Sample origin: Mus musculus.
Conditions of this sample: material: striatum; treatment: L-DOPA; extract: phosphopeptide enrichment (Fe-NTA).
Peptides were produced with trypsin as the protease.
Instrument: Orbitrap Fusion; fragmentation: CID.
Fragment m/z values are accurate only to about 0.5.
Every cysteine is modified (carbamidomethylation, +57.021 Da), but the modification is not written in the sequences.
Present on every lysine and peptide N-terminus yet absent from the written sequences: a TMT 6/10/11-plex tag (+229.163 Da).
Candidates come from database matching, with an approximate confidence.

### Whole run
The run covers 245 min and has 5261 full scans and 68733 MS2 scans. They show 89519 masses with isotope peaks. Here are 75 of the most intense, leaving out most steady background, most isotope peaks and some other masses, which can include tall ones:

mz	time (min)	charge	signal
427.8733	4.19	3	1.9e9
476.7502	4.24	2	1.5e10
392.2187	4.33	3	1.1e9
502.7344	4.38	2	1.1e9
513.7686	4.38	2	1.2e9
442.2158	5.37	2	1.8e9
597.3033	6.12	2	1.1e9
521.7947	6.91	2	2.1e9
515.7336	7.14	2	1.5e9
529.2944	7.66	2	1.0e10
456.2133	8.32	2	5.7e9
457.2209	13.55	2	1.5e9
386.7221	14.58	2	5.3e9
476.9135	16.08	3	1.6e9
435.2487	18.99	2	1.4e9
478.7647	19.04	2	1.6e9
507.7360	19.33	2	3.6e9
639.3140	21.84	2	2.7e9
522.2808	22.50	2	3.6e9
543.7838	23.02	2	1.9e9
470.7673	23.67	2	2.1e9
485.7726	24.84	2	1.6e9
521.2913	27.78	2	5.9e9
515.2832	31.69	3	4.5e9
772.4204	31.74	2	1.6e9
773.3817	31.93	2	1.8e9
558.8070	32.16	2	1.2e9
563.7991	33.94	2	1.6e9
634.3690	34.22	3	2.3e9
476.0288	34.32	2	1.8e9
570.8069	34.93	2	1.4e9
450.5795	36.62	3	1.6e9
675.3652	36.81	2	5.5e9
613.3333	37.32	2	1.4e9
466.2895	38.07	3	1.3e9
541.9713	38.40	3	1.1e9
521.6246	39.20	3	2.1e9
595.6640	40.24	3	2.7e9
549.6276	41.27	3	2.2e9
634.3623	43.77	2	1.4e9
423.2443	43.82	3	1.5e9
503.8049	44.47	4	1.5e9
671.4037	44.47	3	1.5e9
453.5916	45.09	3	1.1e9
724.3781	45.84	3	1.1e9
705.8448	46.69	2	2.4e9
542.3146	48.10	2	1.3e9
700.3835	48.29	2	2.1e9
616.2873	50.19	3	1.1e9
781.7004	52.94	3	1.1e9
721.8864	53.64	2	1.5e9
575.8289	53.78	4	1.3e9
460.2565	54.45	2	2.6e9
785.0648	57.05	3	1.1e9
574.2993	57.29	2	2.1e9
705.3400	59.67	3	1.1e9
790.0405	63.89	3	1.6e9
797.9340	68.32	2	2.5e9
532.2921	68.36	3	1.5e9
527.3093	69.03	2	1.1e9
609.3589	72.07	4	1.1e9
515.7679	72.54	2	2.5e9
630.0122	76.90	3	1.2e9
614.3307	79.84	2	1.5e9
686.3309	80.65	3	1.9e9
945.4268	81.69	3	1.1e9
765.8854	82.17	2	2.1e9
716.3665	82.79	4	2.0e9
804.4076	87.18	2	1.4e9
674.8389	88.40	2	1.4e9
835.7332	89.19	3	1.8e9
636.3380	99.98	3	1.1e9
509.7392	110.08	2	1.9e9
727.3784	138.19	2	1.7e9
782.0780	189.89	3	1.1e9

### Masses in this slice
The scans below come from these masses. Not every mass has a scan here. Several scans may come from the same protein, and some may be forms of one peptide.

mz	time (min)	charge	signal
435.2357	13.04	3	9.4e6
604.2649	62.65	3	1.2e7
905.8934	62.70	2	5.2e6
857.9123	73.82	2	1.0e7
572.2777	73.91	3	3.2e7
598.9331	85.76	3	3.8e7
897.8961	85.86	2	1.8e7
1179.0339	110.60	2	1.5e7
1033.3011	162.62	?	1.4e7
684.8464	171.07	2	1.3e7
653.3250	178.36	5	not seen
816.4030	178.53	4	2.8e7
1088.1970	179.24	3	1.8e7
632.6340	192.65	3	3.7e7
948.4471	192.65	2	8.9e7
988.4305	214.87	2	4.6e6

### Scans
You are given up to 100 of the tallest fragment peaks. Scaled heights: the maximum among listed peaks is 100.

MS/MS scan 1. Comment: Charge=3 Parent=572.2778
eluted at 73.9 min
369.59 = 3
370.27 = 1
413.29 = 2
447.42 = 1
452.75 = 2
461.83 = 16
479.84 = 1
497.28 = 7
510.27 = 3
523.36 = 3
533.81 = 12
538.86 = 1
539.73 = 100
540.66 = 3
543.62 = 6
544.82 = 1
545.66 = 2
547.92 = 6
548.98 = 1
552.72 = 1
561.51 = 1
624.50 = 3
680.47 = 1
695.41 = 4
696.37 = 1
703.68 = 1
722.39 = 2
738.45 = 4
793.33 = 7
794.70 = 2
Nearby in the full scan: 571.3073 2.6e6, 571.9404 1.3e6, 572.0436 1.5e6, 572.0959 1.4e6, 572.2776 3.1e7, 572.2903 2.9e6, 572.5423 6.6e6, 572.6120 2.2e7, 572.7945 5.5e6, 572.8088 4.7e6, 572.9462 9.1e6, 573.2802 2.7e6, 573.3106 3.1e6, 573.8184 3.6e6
Possible peptides:
* VPS(+79.97)EAPSPMPTHR [very strong]
Ions assigned:
y8^2+	461.83
y9^2+	497.28
y4	510.27
p-H3PO4^3+	539.73
b4-H3PO4	624.50
b5-H3PO4	695.41
b5-H3PO4 isotope	696.37
y6	738.45
b5	793.33

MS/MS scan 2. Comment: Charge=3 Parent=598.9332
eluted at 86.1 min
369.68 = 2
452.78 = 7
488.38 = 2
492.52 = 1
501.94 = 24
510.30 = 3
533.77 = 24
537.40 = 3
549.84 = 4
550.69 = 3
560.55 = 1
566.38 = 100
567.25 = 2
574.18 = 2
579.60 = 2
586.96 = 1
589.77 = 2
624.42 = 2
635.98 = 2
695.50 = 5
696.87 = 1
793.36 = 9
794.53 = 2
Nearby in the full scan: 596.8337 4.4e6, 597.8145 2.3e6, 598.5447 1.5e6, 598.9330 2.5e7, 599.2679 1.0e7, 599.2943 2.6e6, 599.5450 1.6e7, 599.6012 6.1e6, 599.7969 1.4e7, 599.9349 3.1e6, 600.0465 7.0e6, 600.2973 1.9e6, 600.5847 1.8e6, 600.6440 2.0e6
Compared with scan 1, the neutral mass is about 79.97 Da heavier. Shared peaks include scan 1's b5 and y4. Shifted by that mass, divided by the ion's charge: that scan's y8^2+ to 501.94, y9^2+ to 537.40.
Possible peptides:
* VPS(+79.97)EAPS(+79.97)PMPTHR [very strong]
Ions assigned:
y6^2+	369.68
y8-H3PO4^2+	452.78
y8^2+	501.94
y4	510.30
y9^2+	537.40
p-H3PO4^3+	566.38
b5-H3PO4	695.50
b5	793.36
b5 isotope	794.53

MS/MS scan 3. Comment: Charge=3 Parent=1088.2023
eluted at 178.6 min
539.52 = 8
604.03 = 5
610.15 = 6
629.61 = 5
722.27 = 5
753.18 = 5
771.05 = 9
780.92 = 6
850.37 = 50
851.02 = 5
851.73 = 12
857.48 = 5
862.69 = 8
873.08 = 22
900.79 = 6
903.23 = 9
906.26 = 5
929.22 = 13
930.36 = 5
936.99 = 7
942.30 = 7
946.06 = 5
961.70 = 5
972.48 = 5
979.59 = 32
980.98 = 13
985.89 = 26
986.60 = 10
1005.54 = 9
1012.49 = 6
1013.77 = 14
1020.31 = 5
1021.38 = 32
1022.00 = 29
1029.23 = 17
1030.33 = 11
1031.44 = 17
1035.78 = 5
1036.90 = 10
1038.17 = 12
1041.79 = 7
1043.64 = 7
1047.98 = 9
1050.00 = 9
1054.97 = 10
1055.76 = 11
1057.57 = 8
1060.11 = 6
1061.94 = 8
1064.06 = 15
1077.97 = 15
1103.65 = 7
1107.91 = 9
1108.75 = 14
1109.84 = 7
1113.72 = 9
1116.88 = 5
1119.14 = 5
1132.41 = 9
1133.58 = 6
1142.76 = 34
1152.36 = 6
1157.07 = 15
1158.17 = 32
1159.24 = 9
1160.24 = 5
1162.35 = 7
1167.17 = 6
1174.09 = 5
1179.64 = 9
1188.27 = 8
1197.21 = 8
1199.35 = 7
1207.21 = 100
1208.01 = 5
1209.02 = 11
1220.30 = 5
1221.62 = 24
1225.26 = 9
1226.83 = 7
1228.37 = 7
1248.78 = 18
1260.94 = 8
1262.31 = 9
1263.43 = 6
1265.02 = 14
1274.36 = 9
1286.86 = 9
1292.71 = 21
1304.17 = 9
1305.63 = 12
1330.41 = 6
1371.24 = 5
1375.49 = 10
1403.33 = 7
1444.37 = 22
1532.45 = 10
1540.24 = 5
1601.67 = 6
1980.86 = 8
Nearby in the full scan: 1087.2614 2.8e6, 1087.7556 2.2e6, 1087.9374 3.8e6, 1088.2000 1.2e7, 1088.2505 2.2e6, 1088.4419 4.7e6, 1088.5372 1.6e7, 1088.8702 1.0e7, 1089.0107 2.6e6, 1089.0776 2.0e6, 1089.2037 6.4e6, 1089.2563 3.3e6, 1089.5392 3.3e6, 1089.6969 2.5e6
Possible peptides:
* EHS(+79.97)NEHVTESVADLLALEEPVDYK [moderate]
* EHSNEHVT(+79.97)ESVADLLALEEPVDYK [very weak]
The fragments leave the site open.
Ions assigned for the first candidate:
y2	539.52
y5	850.37
b13^2+	873.08
b5	906.26
y15^2+	946.06
b16-H3PO4^2+	972.48
y6	979.59
b15^2+	985.89
b16^2+	1021.38
b17-H3PO4^2+	1029.23
b6	1043.64
p-H3PO4^3+	1055.76
b17^2+	1077.97
y7	1108.75
y7 isotope	1109.84
b18^2+	1142.76
b19-H3PO4^2+	1158.17
b19^2+	1207.21
y8	1221.62
y9	1292.71
b23^2+	1444.37

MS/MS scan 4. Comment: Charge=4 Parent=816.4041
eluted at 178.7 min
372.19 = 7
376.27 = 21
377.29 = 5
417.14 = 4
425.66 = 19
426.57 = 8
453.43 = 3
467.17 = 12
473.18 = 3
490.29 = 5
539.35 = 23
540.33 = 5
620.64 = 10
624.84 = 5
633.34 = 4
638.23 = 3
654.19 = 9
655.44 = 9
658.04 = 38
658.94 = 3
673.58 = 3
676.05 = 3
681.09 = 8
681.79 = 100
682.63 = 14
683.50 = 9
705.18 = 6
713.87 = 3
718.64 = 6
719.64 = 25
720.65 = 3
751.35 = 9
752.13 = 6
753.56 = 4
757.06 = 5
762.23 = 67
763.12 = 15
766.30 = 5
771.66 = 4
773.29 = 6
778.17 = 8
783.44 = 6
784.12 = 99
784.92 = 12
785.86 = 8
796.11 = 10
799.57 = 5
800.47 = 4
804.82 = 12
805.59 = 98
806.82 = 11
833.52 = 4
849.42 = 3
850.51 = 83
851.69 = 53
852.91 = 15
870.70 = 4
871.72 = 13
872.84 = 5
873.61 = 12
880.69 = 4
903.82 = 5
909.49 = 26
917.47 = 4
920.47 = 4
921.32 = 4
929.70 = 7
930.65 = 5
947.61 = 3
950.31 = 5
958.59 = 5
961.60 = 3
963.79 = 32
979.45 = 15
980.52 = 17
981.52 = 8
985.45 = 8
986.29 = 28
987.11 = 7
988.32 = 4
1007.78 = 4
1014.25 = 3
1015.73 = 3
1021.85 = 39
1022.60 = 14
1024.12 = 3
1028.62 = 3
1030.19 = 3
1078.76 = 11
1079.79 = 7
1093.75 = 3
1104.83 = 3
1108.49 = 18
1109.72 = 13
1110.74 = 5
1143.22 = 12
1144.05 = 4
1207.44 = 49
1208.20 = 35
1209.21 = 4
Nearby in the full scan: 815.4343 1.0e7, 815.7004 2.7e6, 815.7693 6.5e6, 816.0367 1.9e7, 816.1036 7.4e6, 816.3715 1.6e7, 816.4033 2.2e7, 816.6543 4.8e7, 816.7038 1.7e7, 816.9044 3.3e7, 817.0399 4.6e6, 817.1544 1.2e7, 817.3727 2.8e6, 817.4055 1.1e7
Possible peptides:
* EHS(+79.97)NEHVTESVADLLALEEPVDYK [weak]
* EHSNEHVT(+79.97)ESVADLLALEEPVDYK [very weak]
* EHSNEHVTES(+79.97)VADLLALEEPVDYK [very weak]
The fragments leave the site open.
Ions assigned for the first candidate:
y1	376.27
b6-H3PO4^2+	473.18
y2	539.35
y2 isotope	540.33
b15^3+	658.04
b10-H3PO4^2+ or b16^3+	681.79
b18^3+	762.23
b12-H3PO4^2+	766.30
y5	850.51
y5 isotope	851.69
y6	979.45
b15^2+	986.29
b16^2+	1021.85
b18-H3PO4^2+	1093.75
y7	1108.49
b19^2+	1207.44

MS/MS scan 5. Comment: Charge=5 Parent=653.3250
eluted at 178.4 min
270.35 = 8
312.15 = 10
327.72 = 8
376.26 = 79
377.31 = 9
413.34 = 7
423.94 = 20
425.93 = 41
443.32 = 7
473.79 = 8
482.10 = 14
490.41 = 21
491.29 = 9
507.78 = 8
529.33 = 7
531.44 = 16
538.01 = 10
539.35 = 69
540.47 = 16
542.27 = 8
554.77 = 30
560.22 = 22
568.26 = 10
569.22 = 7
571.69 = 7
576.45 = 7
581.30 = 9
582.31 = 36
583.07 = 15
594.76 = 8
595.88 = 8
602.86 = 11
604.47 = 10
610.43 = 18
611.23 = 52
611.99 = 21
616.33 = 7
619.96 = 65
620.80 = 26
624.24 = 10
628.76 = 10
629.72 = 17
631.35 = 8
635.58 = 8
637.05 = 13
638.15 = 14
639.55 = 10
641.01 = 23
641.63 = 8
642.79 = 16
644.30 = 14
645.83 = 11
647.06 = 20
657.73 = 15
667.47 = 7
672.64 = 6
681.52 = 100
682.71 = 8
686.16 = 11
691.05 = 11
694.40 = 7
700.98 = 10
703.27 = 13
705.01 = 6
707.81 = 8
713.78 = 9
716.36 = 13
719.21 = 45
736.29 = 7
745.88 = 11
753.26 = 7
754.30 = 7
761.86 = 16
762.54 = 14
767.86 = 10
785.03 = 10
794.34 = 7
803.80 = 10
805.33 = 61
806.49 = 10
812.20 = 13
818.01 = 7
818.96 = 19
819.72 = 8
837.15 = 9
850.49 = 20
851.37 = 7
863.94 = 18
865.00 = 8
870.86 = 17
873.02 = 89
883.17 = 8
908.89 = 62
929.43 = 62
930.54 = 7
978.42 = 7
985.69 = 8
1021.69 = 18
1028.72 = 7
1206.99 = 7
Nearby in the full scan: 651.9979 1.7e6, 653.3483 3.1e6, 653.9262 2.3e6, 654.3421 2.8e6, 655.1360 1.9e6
Possible peptides:
* EHSNEHVTES(+79.97)VADLLALEEPVDYK [moderate]
* EHSNEHVT(+79.97)ESVADLLALEEPVDYK [very weak]
The fragments leave the site open.
Ions assigned for the first candidate:
y2^2+	270.35
y3^2+	327.72
y1	376.26
y1 isotope	377.31
y5^2+	425.93
y6^2+	490.41
y2	539.35
y2 isotope	540.47
y7^2+	554.77
b8^2+ or b13^3+	582.31
b14^3+	619.96
b9^2+ or y9^2+	647.06
b10-H3PO4^2+ or b16^3+	681.52
b17^3+	719.21
y4	753.26
b19^3+	805.33
y5	850.49
y5 isotope	851.37
b13^2+	873.02
b22^3+	908.89
b14^2+	929.43
b16^2+	1021.69

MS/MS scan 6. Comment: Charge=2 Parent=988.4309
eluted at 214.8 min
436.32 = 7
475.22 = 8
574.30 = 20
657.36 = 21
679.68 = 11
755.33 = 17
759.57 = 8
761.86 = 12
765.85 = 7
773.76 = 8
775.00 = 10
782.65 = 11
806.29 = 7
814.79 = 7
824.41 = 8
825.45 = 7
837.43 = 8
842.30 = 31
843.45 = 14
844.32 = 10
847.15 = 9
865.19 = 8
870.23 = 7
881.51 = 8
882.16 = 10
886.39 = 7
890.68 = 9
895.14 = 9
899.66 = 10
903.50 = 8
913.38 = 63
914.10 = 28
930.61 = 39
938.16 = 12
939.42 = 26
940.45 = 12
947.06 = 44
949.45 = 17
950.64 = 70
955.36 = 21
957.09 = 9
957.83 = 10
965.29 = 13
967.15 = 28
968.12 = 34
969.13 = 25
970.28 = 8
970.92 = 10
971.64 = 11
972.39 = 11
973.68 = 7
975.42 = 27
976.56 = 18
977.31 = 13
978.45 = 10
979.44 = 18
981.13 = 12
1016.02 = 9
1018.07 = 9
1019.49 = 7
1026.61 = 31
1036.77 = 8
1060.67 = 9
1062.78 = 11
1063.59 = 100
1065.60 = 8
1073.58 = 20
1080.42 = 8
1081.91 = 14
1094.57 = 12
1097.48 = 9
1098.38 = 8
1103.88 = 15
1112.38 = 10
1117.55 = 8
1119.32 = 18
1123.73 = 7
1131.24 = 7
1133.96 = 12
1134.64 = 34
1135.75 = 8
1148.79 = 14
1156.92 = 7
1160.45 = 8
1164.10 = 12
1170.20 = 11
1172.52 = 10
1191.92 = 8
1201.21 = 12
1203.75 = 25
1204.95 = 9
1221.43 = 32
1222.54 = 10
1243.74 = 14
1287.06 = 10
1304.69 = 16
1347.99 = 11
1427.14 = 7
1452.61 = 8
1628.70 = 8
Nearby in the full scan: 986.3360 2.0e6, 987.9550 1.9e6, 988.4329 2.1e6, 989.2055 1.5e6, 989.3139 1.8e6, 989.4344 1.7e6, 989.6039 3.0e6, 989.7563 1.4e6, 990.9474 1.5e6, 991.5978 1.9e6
Possible peptides:
* YGSGY(+79.97)LLAST(+79.97)PESEL [moderate]
* YGS(+79.97)GYLLAST(+79.97)PESEL [very weak]
* Y(+79.97)GSGYLLAST(+79.97)PESEL [very weak]
The fragments leave the site open.
Ions assigned for the first candidate:
y5	574.30
y6-H3PO4	657.36
y6	755.33
y7-H2O	824.41
b5	837.43
y7	842.30
y7 isotope	843.45
y8	913.38
b6	950.64
p-H2O^2+	979.44
y9	1026.61
b7	1063.59
b8	1134.64
b8 isotope	1135.75
b9	1221.43
b9 isotope	1222.54
b10-H3PO4	1304.69
b12	1628.70

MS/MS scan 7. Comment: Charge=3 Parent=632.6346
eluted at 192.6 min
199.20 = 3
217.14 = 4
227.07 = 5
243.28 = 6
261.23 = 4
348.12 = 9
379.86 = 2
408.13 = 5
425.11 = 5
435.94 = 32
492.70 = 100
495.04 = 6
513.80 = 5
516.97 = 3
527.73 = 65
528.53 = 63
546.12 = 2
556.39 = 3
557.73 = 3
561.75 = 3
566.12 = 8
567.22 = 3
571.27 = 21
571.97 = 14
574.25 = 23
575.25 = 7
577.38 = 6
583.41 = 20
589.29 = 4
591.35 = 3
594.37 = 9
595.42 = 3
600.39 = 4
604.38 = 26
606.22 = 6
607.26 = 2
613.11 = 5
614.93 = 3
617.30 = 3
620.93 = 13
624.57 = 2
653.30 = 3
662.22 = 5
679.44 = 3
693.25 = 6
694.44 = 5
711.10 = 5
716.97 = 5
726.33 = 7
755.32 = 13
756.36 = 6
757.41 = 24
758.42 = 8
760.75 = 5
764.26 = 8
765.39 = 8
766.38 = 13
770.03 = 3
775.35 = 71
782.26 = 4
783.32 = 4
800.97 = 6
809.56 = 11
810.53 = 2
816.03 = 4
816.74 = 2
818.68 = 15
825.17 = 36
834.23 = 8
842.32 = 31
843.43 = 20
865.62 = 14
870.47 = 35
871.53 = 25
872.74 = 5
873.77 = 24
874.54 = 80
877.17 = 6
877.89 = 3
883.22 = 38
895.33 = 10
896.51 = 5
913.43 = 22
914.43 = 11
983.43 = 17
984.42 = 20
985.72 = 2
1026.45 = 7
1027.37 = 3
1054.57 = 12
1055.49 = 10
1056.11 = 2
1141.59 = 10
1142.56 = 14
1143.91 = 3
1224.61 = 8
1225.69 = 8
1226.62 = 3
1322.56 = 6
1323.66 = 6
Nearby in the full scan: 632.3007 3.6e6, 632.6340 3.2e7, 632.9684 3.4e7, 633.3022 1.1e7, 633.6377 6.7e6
Possible peptides:
* YGSGYLLAST(+79.97)PESEL [strong]
Ions assigned:
y2	261.23
y3	348.12
b6^2+	435.94
b7^2+	492.70
b8^2+	527.73
b9^2+	571.27
y5	574.25
y5 isotope	575.25
b4	594.37
b4 isotope	595.42
y6	755.32
y6 isotope	756.36
b5	757.41
b5 isotope	758.42
b12^2+	775.35
b13-H2O^2+	809.56
b13^2+	818.68
b14-H3PO4^2+	834.23
y7	842.32
y7 isotope	843.43
b6	870.47
b6 isotope	871.53
b14^2+	883.22
y8-H2O	895.33
y8-H2O isotope	896.51
y8	913.43
y8 isotope	914.43
b7	983.43
y9	1026.45
y9 isotope	1027.37
b8	1054.57
b8 isotope	1055.49
b9	1141.59
b10-H3PO4	1224.61
b10	1322.56
b10 isotope	1323.66

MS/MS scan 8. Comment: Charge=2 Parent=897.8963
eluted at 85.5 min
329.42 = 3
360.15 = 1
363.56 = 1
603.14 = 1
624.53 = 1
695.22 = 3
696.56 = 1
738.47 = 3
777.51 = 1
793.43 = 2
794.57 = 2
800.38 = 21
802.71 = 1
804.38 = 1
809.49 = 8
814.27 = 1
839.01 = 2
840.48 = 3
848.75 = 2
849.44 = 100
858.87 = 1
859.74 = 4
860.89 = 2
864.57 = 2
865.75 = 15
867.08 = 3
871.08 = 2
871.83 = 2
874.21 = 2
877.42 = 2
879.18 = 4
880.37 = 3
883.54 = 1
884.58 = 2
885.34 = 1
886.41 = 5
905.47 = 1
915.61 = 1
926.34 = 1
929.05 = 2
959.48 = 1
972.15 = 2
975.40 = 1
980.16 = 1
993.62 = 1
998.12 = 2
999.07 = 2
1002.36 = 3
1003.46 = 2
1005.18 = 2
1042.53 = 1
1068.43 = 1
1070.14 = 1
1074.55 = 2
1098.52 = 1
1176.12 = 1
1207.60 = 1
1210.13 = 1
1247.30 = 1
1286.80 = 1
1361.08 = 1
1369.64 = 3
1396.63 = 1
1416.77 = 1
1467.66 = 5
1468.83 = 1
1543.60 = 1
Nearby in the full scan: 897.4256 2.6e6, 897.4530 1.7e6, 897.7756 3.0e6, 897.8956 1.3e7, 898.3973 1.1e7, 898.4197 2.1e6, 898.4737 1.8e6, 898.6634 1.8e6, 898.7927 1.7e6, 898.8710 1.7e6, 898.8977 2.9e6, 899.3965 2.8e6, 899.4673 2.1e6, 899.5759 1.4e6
Possible peptides:
* VPS(+79.97)EAPS(+79.97)PMPTHR [moderate]
* VPS(+79.97)EAPSPMPT(+79.97)HR [very weak]
The fragments leave the site open.
Ions assigned for the first candidate:
b1	329.42
b4-H3PO4	624.53
b5-H3PO4	695.22
y6	738.47
b7-H3PO4	959.48
y8	1002.36
y8 isotope	1003.46
y11	1369.64

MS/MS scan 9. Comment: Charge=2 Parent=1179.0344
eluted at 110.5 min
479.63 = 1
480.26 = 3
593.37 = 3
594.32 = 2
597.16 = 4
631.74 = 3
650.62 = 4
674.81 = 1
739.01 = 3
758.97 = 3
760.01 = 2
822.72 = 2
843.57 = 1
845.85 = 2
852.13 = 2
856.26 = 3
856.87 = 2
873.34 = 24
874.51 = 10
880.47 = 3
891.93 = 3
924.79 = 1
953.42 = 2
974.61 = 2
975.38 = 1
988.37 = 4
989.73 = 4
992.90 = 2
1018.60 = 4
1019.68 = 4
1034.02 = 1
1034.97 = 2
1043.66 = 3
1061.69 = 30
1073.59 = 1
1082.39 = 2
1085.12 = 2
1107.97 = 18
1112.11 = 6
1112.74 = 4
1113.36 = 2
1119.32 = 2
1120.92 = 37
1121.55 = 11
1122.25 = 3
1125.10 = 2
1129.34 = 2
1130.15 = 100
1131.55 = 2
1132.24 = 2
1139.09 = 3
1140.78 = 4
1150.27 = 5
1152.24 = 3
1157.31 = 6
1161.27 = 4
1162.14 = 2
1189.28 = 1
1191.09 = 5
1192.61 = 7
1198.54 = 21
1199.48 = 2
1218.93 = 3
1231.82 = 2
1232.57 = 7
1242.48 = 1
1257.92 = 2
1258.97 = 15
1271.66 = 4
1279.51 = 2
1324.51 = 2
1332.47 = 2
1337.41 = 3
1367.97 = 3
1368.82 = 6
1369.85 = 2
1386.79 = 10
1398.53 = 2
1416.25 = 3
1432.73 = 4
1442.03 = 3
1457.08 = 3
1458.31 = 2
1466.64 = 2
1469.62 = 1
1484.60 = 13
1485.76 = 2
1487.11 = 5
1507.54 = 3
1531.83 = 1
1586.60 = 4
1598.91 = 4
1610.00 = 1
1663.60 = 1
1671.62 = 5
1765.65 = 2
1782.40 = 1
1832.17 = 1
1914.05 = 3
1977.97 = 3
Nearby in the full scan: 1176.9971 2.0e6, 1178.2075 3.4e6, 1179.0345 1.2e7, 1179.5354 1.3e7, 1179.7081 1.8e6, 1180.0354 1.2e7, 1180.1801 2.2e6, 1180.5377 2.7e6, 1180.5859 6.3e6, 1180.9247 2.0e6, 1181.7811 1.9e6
Possible peptides:
* SYLGPGSTS(+79.97)PLDNSNNPN(+0.98)GR [moderate]
* SYLGPGSTS(+79.97)PLDNSN(+0.98)NPNGR [very weak]
Ions assigned for the first candidate:
b2	480.26
b3	593.37
b3 isotope	594.32
y8-NH3	856.26
y8	873.34
y8 isotope	874.51
y9	988.37
b9-H3PO4	1061.69
p-H3PO4^2+	1130.15
y11	1198.54
y11 isotope	1199.48
b11-H3PO4	1271.66
b12-H3PO4	1386.79
b12	1484.60
b12 isotope	1485.76
b13	1598.91

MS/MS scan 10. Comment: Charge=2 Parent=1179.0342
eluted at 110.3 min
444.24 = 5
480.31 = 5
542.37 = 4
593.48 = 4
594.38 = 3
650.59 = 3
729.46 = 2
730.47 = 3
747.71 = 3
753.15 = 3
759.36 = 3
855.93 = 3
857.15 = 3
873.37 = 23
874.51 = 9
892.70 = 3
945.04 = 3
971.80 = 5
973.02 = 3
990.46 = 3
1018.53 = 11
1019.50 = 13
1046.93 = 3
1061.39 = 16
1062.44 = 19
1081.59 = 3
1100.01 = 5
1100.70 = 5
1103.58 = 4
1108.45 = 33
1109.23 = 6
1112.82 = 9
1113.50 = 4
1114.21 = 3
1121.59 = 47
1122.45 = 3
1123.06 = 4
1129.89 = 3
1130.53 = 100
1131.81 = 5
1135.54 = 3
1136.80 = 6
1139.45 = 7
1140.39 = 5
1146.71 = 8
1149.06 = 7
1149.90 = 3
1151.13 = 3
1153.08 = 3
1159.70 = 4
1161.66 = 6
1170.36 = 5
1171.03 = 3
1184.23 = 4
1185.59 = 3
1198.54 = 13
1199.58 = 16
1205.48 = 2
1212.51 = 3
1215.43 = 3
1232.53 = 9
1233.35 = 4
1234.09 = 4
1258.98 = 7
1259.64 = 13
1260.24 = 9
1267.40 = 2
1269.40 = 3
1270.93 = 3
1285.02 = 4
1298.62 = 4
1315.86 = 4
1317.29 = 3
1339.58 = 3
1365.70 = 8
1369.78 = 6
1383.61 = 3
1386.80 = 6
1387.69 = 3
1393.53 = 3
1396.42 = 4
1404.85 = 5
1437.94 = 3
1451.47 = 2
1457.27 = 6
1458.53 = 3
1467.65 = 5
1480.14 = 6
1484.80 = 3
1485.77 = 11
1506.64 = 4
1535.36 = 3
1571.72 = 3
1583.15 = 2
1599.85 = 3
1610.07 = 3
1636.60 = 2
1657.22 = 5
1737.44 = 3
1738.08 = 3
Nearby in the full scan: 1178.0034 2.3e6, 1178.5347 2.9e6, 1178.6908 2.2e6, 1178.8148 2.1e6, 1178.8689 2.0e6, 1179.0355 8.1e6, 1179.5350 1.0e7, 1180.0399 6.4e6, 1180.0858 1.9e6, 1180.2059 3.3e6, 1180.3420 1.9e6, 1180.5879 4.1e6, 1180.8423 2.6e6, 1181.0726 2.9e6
Possible peptides:
* SYLGPGS(+79.97)TSPLDNSNNPN(+0.98)GR [very weak]
Ions assigned:
y4	444.24
b2	480.31
b3	593.48
b5-H2O	729.46
y7	759.36
y8 or b7-H3PO4	873.37
b9-H3PO4	1061.39
p-H3PO4^2+	1130.53
b9	1159.70
y11	1198.54
b12-H3PO4	1386.80
b12-H3PO4 isotope	1387.69
b12	1484.80

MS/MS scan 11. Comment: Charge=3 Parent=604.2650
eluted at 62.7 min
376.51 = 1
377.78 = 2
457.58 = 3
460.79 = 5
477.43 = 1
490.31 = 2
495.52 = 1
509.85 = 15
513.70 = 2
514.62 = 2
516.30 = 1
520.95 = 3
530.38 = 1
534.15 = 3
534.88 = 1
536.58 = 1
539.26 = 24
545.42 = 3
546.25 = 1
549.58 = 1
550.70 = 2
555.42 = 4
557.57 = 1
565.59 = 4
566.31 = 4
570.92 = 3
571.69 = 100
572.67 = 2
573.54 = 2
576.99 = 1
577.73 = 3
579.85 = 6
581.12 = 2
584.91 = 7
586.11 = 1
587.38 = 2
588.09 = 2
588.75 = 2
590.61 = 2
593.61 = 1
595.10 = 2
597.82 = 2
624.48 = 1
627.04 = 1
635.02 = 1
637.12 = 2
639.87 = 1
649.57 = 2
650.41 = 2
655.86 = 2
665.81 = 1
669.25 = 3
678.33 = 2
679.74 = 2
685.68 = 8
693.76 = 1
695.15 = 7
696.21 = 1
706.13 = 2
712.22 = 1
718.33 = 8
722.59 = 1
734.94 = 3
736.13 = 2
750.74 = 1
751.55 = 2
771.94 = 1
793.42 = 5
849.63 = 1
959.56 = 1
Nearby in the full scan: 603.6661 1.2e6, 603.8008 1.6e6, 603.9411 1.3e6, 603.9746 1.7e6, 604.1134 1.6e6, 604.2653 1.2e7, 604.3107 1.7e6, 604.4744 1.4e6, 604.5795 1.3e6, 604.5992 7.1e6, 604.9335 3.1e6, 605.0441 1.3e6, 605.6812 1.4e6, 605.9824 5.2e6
Relative to scan 2, this peptide measures about 16.00 Da heavier. The peaks in common include that scan's b5. Shifted by that mass, divided by the ion's charge: scan 2's y6^2+ to 377.78, y8^2+ to 509.85, y9^2+ to 545.42.
Possible peptides:
* VPS(+79.97)EAPS(+79.97)PM(+15.99)PTHR [strong]
Ions assigned:
y6^2+	377.78
y8-H3PO4^2+	460.79
y8^2+	509.85
y9^2+	545.42
p-H3PO4^3+	571.69
b8^2+	577.73
b5	793.42

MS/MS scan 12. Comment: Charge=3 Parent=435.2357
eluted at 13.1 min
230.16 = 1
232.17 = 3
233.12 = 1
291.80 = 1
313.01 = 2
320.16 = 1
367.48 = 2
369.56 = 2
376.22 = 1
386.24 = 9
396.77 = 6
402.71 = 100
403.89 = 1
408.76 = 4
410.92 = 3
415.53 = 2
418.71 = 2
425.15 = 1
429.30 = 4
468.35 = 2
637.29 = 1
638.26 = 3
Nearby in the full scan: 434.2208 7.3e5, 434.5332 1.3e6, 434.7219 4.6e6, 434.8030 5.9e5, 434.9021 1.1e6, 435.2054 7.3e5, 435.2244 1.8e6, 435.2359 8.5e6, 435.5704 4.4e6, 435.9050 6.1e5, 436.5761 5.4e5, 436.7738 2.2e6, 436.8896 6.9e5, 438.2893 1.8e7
Possible peptides:
* THVGS(+79.97)HK [strong]
Ions assigned:
p-H3PO4^3+	402.71
p-H2O^3+	429.30
b2	468.35

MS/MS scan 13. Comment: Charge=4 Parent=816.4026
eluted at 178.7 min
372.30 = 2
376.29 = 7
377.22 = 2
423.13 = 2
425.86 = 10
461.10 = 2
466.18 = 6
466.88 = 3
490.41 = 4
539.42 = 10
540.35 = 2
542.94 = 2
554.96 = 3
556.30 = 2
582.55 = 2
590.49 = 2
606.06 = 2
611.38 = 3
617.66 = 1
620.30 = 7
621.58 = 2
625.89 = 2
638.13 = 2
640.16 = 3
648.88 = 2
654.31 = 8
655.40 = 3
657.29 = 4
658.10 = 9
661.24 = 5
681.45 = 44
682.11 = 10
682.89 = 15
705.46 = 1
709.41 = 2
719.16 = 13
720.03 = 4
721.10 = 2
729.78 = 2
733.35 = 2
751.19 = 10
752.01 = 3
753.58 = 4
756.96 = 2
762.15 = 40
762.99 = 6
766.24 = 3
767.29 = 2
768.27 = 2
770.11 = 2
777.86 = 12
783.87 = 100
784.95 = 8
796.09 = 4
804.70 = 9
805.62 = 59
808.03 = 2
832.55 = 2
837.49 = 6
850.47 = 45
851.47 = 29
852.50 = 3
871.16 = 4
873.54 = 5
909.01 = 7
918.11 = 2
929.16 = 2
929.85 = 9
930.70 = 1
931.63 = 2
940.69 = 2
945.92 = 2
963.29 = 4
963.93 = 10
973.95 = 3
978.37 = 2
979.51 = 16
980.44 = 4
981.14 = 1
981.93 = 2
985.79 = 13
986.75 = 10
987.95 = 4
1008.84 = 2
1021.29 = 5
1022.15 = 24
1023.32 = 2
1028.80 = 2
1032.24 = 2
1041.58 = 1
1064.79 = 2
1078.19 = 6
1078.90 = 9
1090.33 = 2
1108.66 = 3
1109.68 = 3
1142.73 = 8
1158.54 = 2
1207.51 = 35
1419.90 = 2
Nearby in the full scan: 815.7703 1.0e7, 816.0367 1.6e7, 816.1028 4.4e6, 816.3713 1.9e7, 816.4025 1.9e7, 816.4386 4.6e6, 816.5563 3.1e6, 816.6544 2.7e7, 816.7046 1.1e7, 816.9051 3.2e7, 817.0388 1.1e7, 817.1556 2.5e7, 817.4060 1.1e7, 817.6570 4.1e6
Possible peptides:
* EHSNEHVT(+79.97)ESVADLLALEEPVDYK [weak]
* EHSNEHVTES(+79.97)VADLLALEEPVDYK [very weak]
* EHS(+79.97)NEHVTESVADLLALEEPVDYK [very weak]
The fragments leave the site open.
Ions assigned for the first candidate:
y1	376.29
y1 isotope	377.22
y5^2+	425.86
y2	539.42
y2 isotope	540.35
y8^2+	611.38
y3	654.31
y3 isotope	655.40
b10-H3PO4^2+ or b16^3+	681.45
b17^3+	719.16
b18^3+	762.15
b12-H3PO4^2+	766.24
y5-H2O	832.55
y5	850.47
y5 isotope	851.47
b14^2+	929.85
y6	979.51
y6 isotope	980.44
b15^2+	985.79
b17^2+	1078.19
y7	1108.66
b19^2+	1207.51

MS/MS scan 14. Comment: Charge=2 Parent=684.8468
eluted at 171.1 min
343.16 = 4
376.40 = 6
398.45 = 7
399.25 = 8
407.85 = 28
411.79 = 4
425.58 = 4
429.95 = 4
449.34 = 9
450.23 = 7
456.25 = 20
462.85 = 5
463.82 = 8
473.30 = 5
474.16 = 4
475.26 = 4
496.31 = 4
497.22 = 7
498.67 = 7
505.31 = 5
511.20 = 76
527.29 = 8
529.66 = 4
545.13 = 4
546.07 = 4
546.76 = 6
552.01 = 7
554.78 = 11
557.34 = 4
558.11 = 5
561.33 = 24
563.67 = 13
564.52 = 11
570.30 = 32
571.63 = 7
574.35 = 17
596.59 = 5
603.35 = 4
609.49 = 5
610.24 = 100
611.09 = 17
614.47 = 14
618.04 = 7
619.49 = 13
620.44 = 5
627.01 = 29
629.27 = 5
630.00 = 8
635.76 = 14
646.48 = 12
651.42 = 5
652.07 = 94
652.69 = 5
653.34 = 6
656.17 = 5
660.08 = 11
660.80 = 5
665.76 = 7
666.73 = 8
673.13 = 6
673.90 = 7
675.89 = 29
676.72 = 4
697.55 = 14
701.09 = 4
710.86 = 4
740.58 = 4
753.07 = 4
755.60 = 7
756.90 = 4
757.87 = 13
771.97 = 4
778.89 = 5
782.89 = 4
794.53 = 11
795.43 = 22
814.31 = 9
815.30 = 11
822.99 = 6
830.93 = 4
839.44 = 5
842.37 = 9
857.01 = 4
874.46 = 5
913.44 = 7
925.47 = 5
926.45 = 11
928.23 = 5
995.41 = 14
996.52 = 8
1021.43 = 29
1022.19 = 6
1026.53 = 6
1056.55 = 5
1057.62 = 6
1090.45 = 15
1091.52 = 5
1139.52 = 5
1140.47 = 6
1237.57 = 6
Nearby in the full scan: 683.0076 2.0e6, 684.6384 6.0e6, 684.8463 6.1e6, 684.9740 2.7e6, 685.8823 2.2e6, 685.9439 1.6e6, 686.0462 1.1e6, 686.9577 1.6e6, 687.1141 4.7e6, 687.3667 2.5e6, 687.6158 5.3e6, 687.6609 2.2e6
Relative to scan 7, this peptide measures about 527.20 Da lighter. Shared peaks include that scan's y5, y7, y8 and y9. Shifted by that mass: scan 7's b6 to 343.16 (b1 here), b7 to 456.25 (b2 here), b8 to 527.29 (b3 here), b9 to 614.47 (b4 here), b10 to 795.43 (b5 here).
Possible peptides:
* LLAST(+79.97)PESEL [strong]
Ions assigned:
b1	343.16
b2	456.25
b3	527.29
b9-H3PO4^2+	570.30
y5	574.35
b4	614.47
p-H3PO4^2+	635.76
p-H2O^2+	675.89
b5-H3PO4	697.55
b6-H3PO4	794.53
b5	795.43
y8-H3PO4	815.30
y7	842.37
b6-H2O	874.46
y8	913.44
b7	1021.43
y9	1026.53
b8-H2O	1090.45
b8-H2O isotope	1091.52
b9-H3PO4	1139.52
b9	1237.57

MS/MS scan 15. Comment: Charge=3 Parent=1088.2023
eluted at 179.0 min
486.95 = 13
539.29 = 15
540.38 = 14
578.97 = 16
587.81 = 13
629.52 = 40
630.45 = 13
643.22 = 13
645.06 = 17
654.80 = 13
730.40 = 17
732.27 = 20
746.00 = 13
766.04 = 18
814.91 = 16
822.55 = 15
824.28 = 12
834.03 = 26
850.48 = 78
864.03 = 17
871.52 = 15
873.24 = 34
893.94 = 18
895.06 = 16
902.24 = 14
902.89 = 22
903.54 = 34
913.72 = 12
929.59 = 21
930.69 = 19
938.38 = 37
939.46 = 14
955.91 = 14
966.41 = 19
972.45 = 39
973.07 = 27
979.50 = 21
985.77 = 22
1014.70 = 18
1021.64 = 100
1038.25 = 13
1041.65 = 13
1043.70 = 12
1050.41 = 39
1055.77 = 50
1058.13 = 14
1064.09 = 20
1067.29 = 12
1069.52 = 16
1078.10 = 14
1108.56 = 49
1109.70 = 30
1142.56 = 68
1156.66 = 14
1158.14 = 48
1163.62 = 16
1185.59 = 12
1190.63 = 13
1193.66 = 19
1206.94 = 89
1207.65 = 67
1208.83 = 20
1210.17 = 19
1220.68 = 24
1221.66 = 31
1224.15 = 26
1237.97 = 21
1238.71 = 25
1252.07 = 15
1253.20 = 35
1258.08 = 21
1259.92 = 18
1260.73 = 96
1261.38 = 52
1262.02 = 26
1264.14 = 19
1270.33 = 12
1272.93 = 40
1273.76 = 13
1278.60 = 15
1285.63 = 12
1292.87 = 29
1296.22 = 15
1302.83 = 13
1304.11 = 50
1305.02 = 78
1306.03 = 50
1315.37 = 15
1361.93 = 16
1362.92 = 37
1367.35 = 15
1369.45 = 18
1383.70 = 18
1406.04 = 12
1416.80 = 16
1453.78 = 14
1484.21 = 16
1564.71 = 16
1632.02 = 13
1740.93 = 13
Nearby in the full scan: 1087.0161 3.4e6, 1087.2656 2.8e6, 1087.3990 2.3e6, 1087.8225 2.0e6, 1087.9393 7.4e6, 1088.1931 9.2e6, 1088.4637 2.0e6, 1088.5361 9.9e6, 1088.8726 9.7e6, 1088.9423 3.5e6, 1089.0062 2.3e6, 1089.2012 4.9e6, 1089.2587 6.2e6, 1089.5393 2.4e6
Possible peptides:
* EHSNEHVTES(+79.97)VADLLALEEPVDYK [very weak]
* EHS(+79.97)NEHVTESVADLLALEEPVDYK [very weak]
* EHSNEHVT(+79.97)ESVADLLALEEPVDYK [very weak]
The fragments leave the site open.
Ions assigned for the first candidate:
y2	539.29
b10^2+	730.40
y5	850.48
b13-H2O^2+	864.03
b13^2+	873.24
b14^2+	929.59
b16-H3PO4^2+	972.45
y6	979.50
b16^2+	1021.64
y16^2+	1050.41
p-H3PO4^3+	1055.77
b17^2+	1078.10
y7	1108.56
y7 isotope	1109.70
b18^2+	1142.56
b19-H3PO4^2+	1158.14
b8	1163.62
b19^2+ or b20-H3PO4^2+	1206.94
y8	1221.66
b21-H2O^2+	1296.22
b21^2+	1305.02
b22^2+	1362.92

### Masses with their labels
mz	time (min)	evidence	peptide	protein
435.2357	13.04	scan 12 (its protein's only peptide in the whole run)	THVGS(+79.97)HK	Grsf1 (rests on one peptide)
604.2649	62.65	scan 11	VPS(+79.97)EAPS(+79.97)PM(+15.99)PTHR	Slc6a17
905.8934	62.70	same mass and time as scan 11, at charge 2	VPS(+79.97)EAPS(+79.97)PM(+15.99)PTHR	Slc6a17
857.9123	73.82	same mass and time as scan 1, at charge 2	VPS(+79.97)EAPSPMPTHR	Slc6a17
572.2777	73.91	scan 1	VPS(+79.97)EAPSPMPTHR	Slc6a17
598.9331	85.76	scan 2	VPS(+79.97)EAPS(+79.97)PMPTHR	Slc6a17
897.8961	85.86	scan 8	VPS(+79.97)EAPS(+79.97)PMPTHR (site uncertain)	Slc6a17
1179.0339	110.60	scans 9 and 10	SYLGPGSTS(+79.97)PLDNSNNPN(+0.98)GR (uncertain)	Slc6a17, if the peptide is right
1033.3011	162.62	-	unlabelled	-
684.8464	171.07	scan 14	LLAST(+79.97)PESEL	Slc6a17
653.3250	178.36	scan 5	EHSNEHVTES(+79.97)VADLLALEEPVDYK (site uncertain)	Slc6a17
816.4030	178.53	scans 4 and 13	EHS(+79.97)NEHVTESVADLLALEEPVDYK (site uncertain)	Slc6a17
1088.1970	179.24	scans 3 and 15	EHS(+79.97)NEHVTESVADLLALEEPVDYK (site uncertain)	Slc6a17
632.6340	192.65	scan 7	YGSGYLLAST(+79.97)PESEL	Slc6a17
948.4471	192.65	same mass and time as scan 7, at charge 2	YGSGYLLAST(+79.97)PESEL	Slc6a17
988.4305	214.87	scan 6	YGSGY(+79.97)LLAST(+79.97)PESEL (site uncertain)	Slc6a17

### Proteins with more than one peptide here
- Scans 1, 2, 3, 4, 5, 6, 7, 8, 11, 13, 14 and 15: 4 peptides of Sodium-dependent neutral amino acid transporter SLC6A17 (Slc6a17, Q8BJI1). These scans cover residues 11-34, 680-692 and 713-727 of its 727 residues. Scans 9 and 10 may belong here too.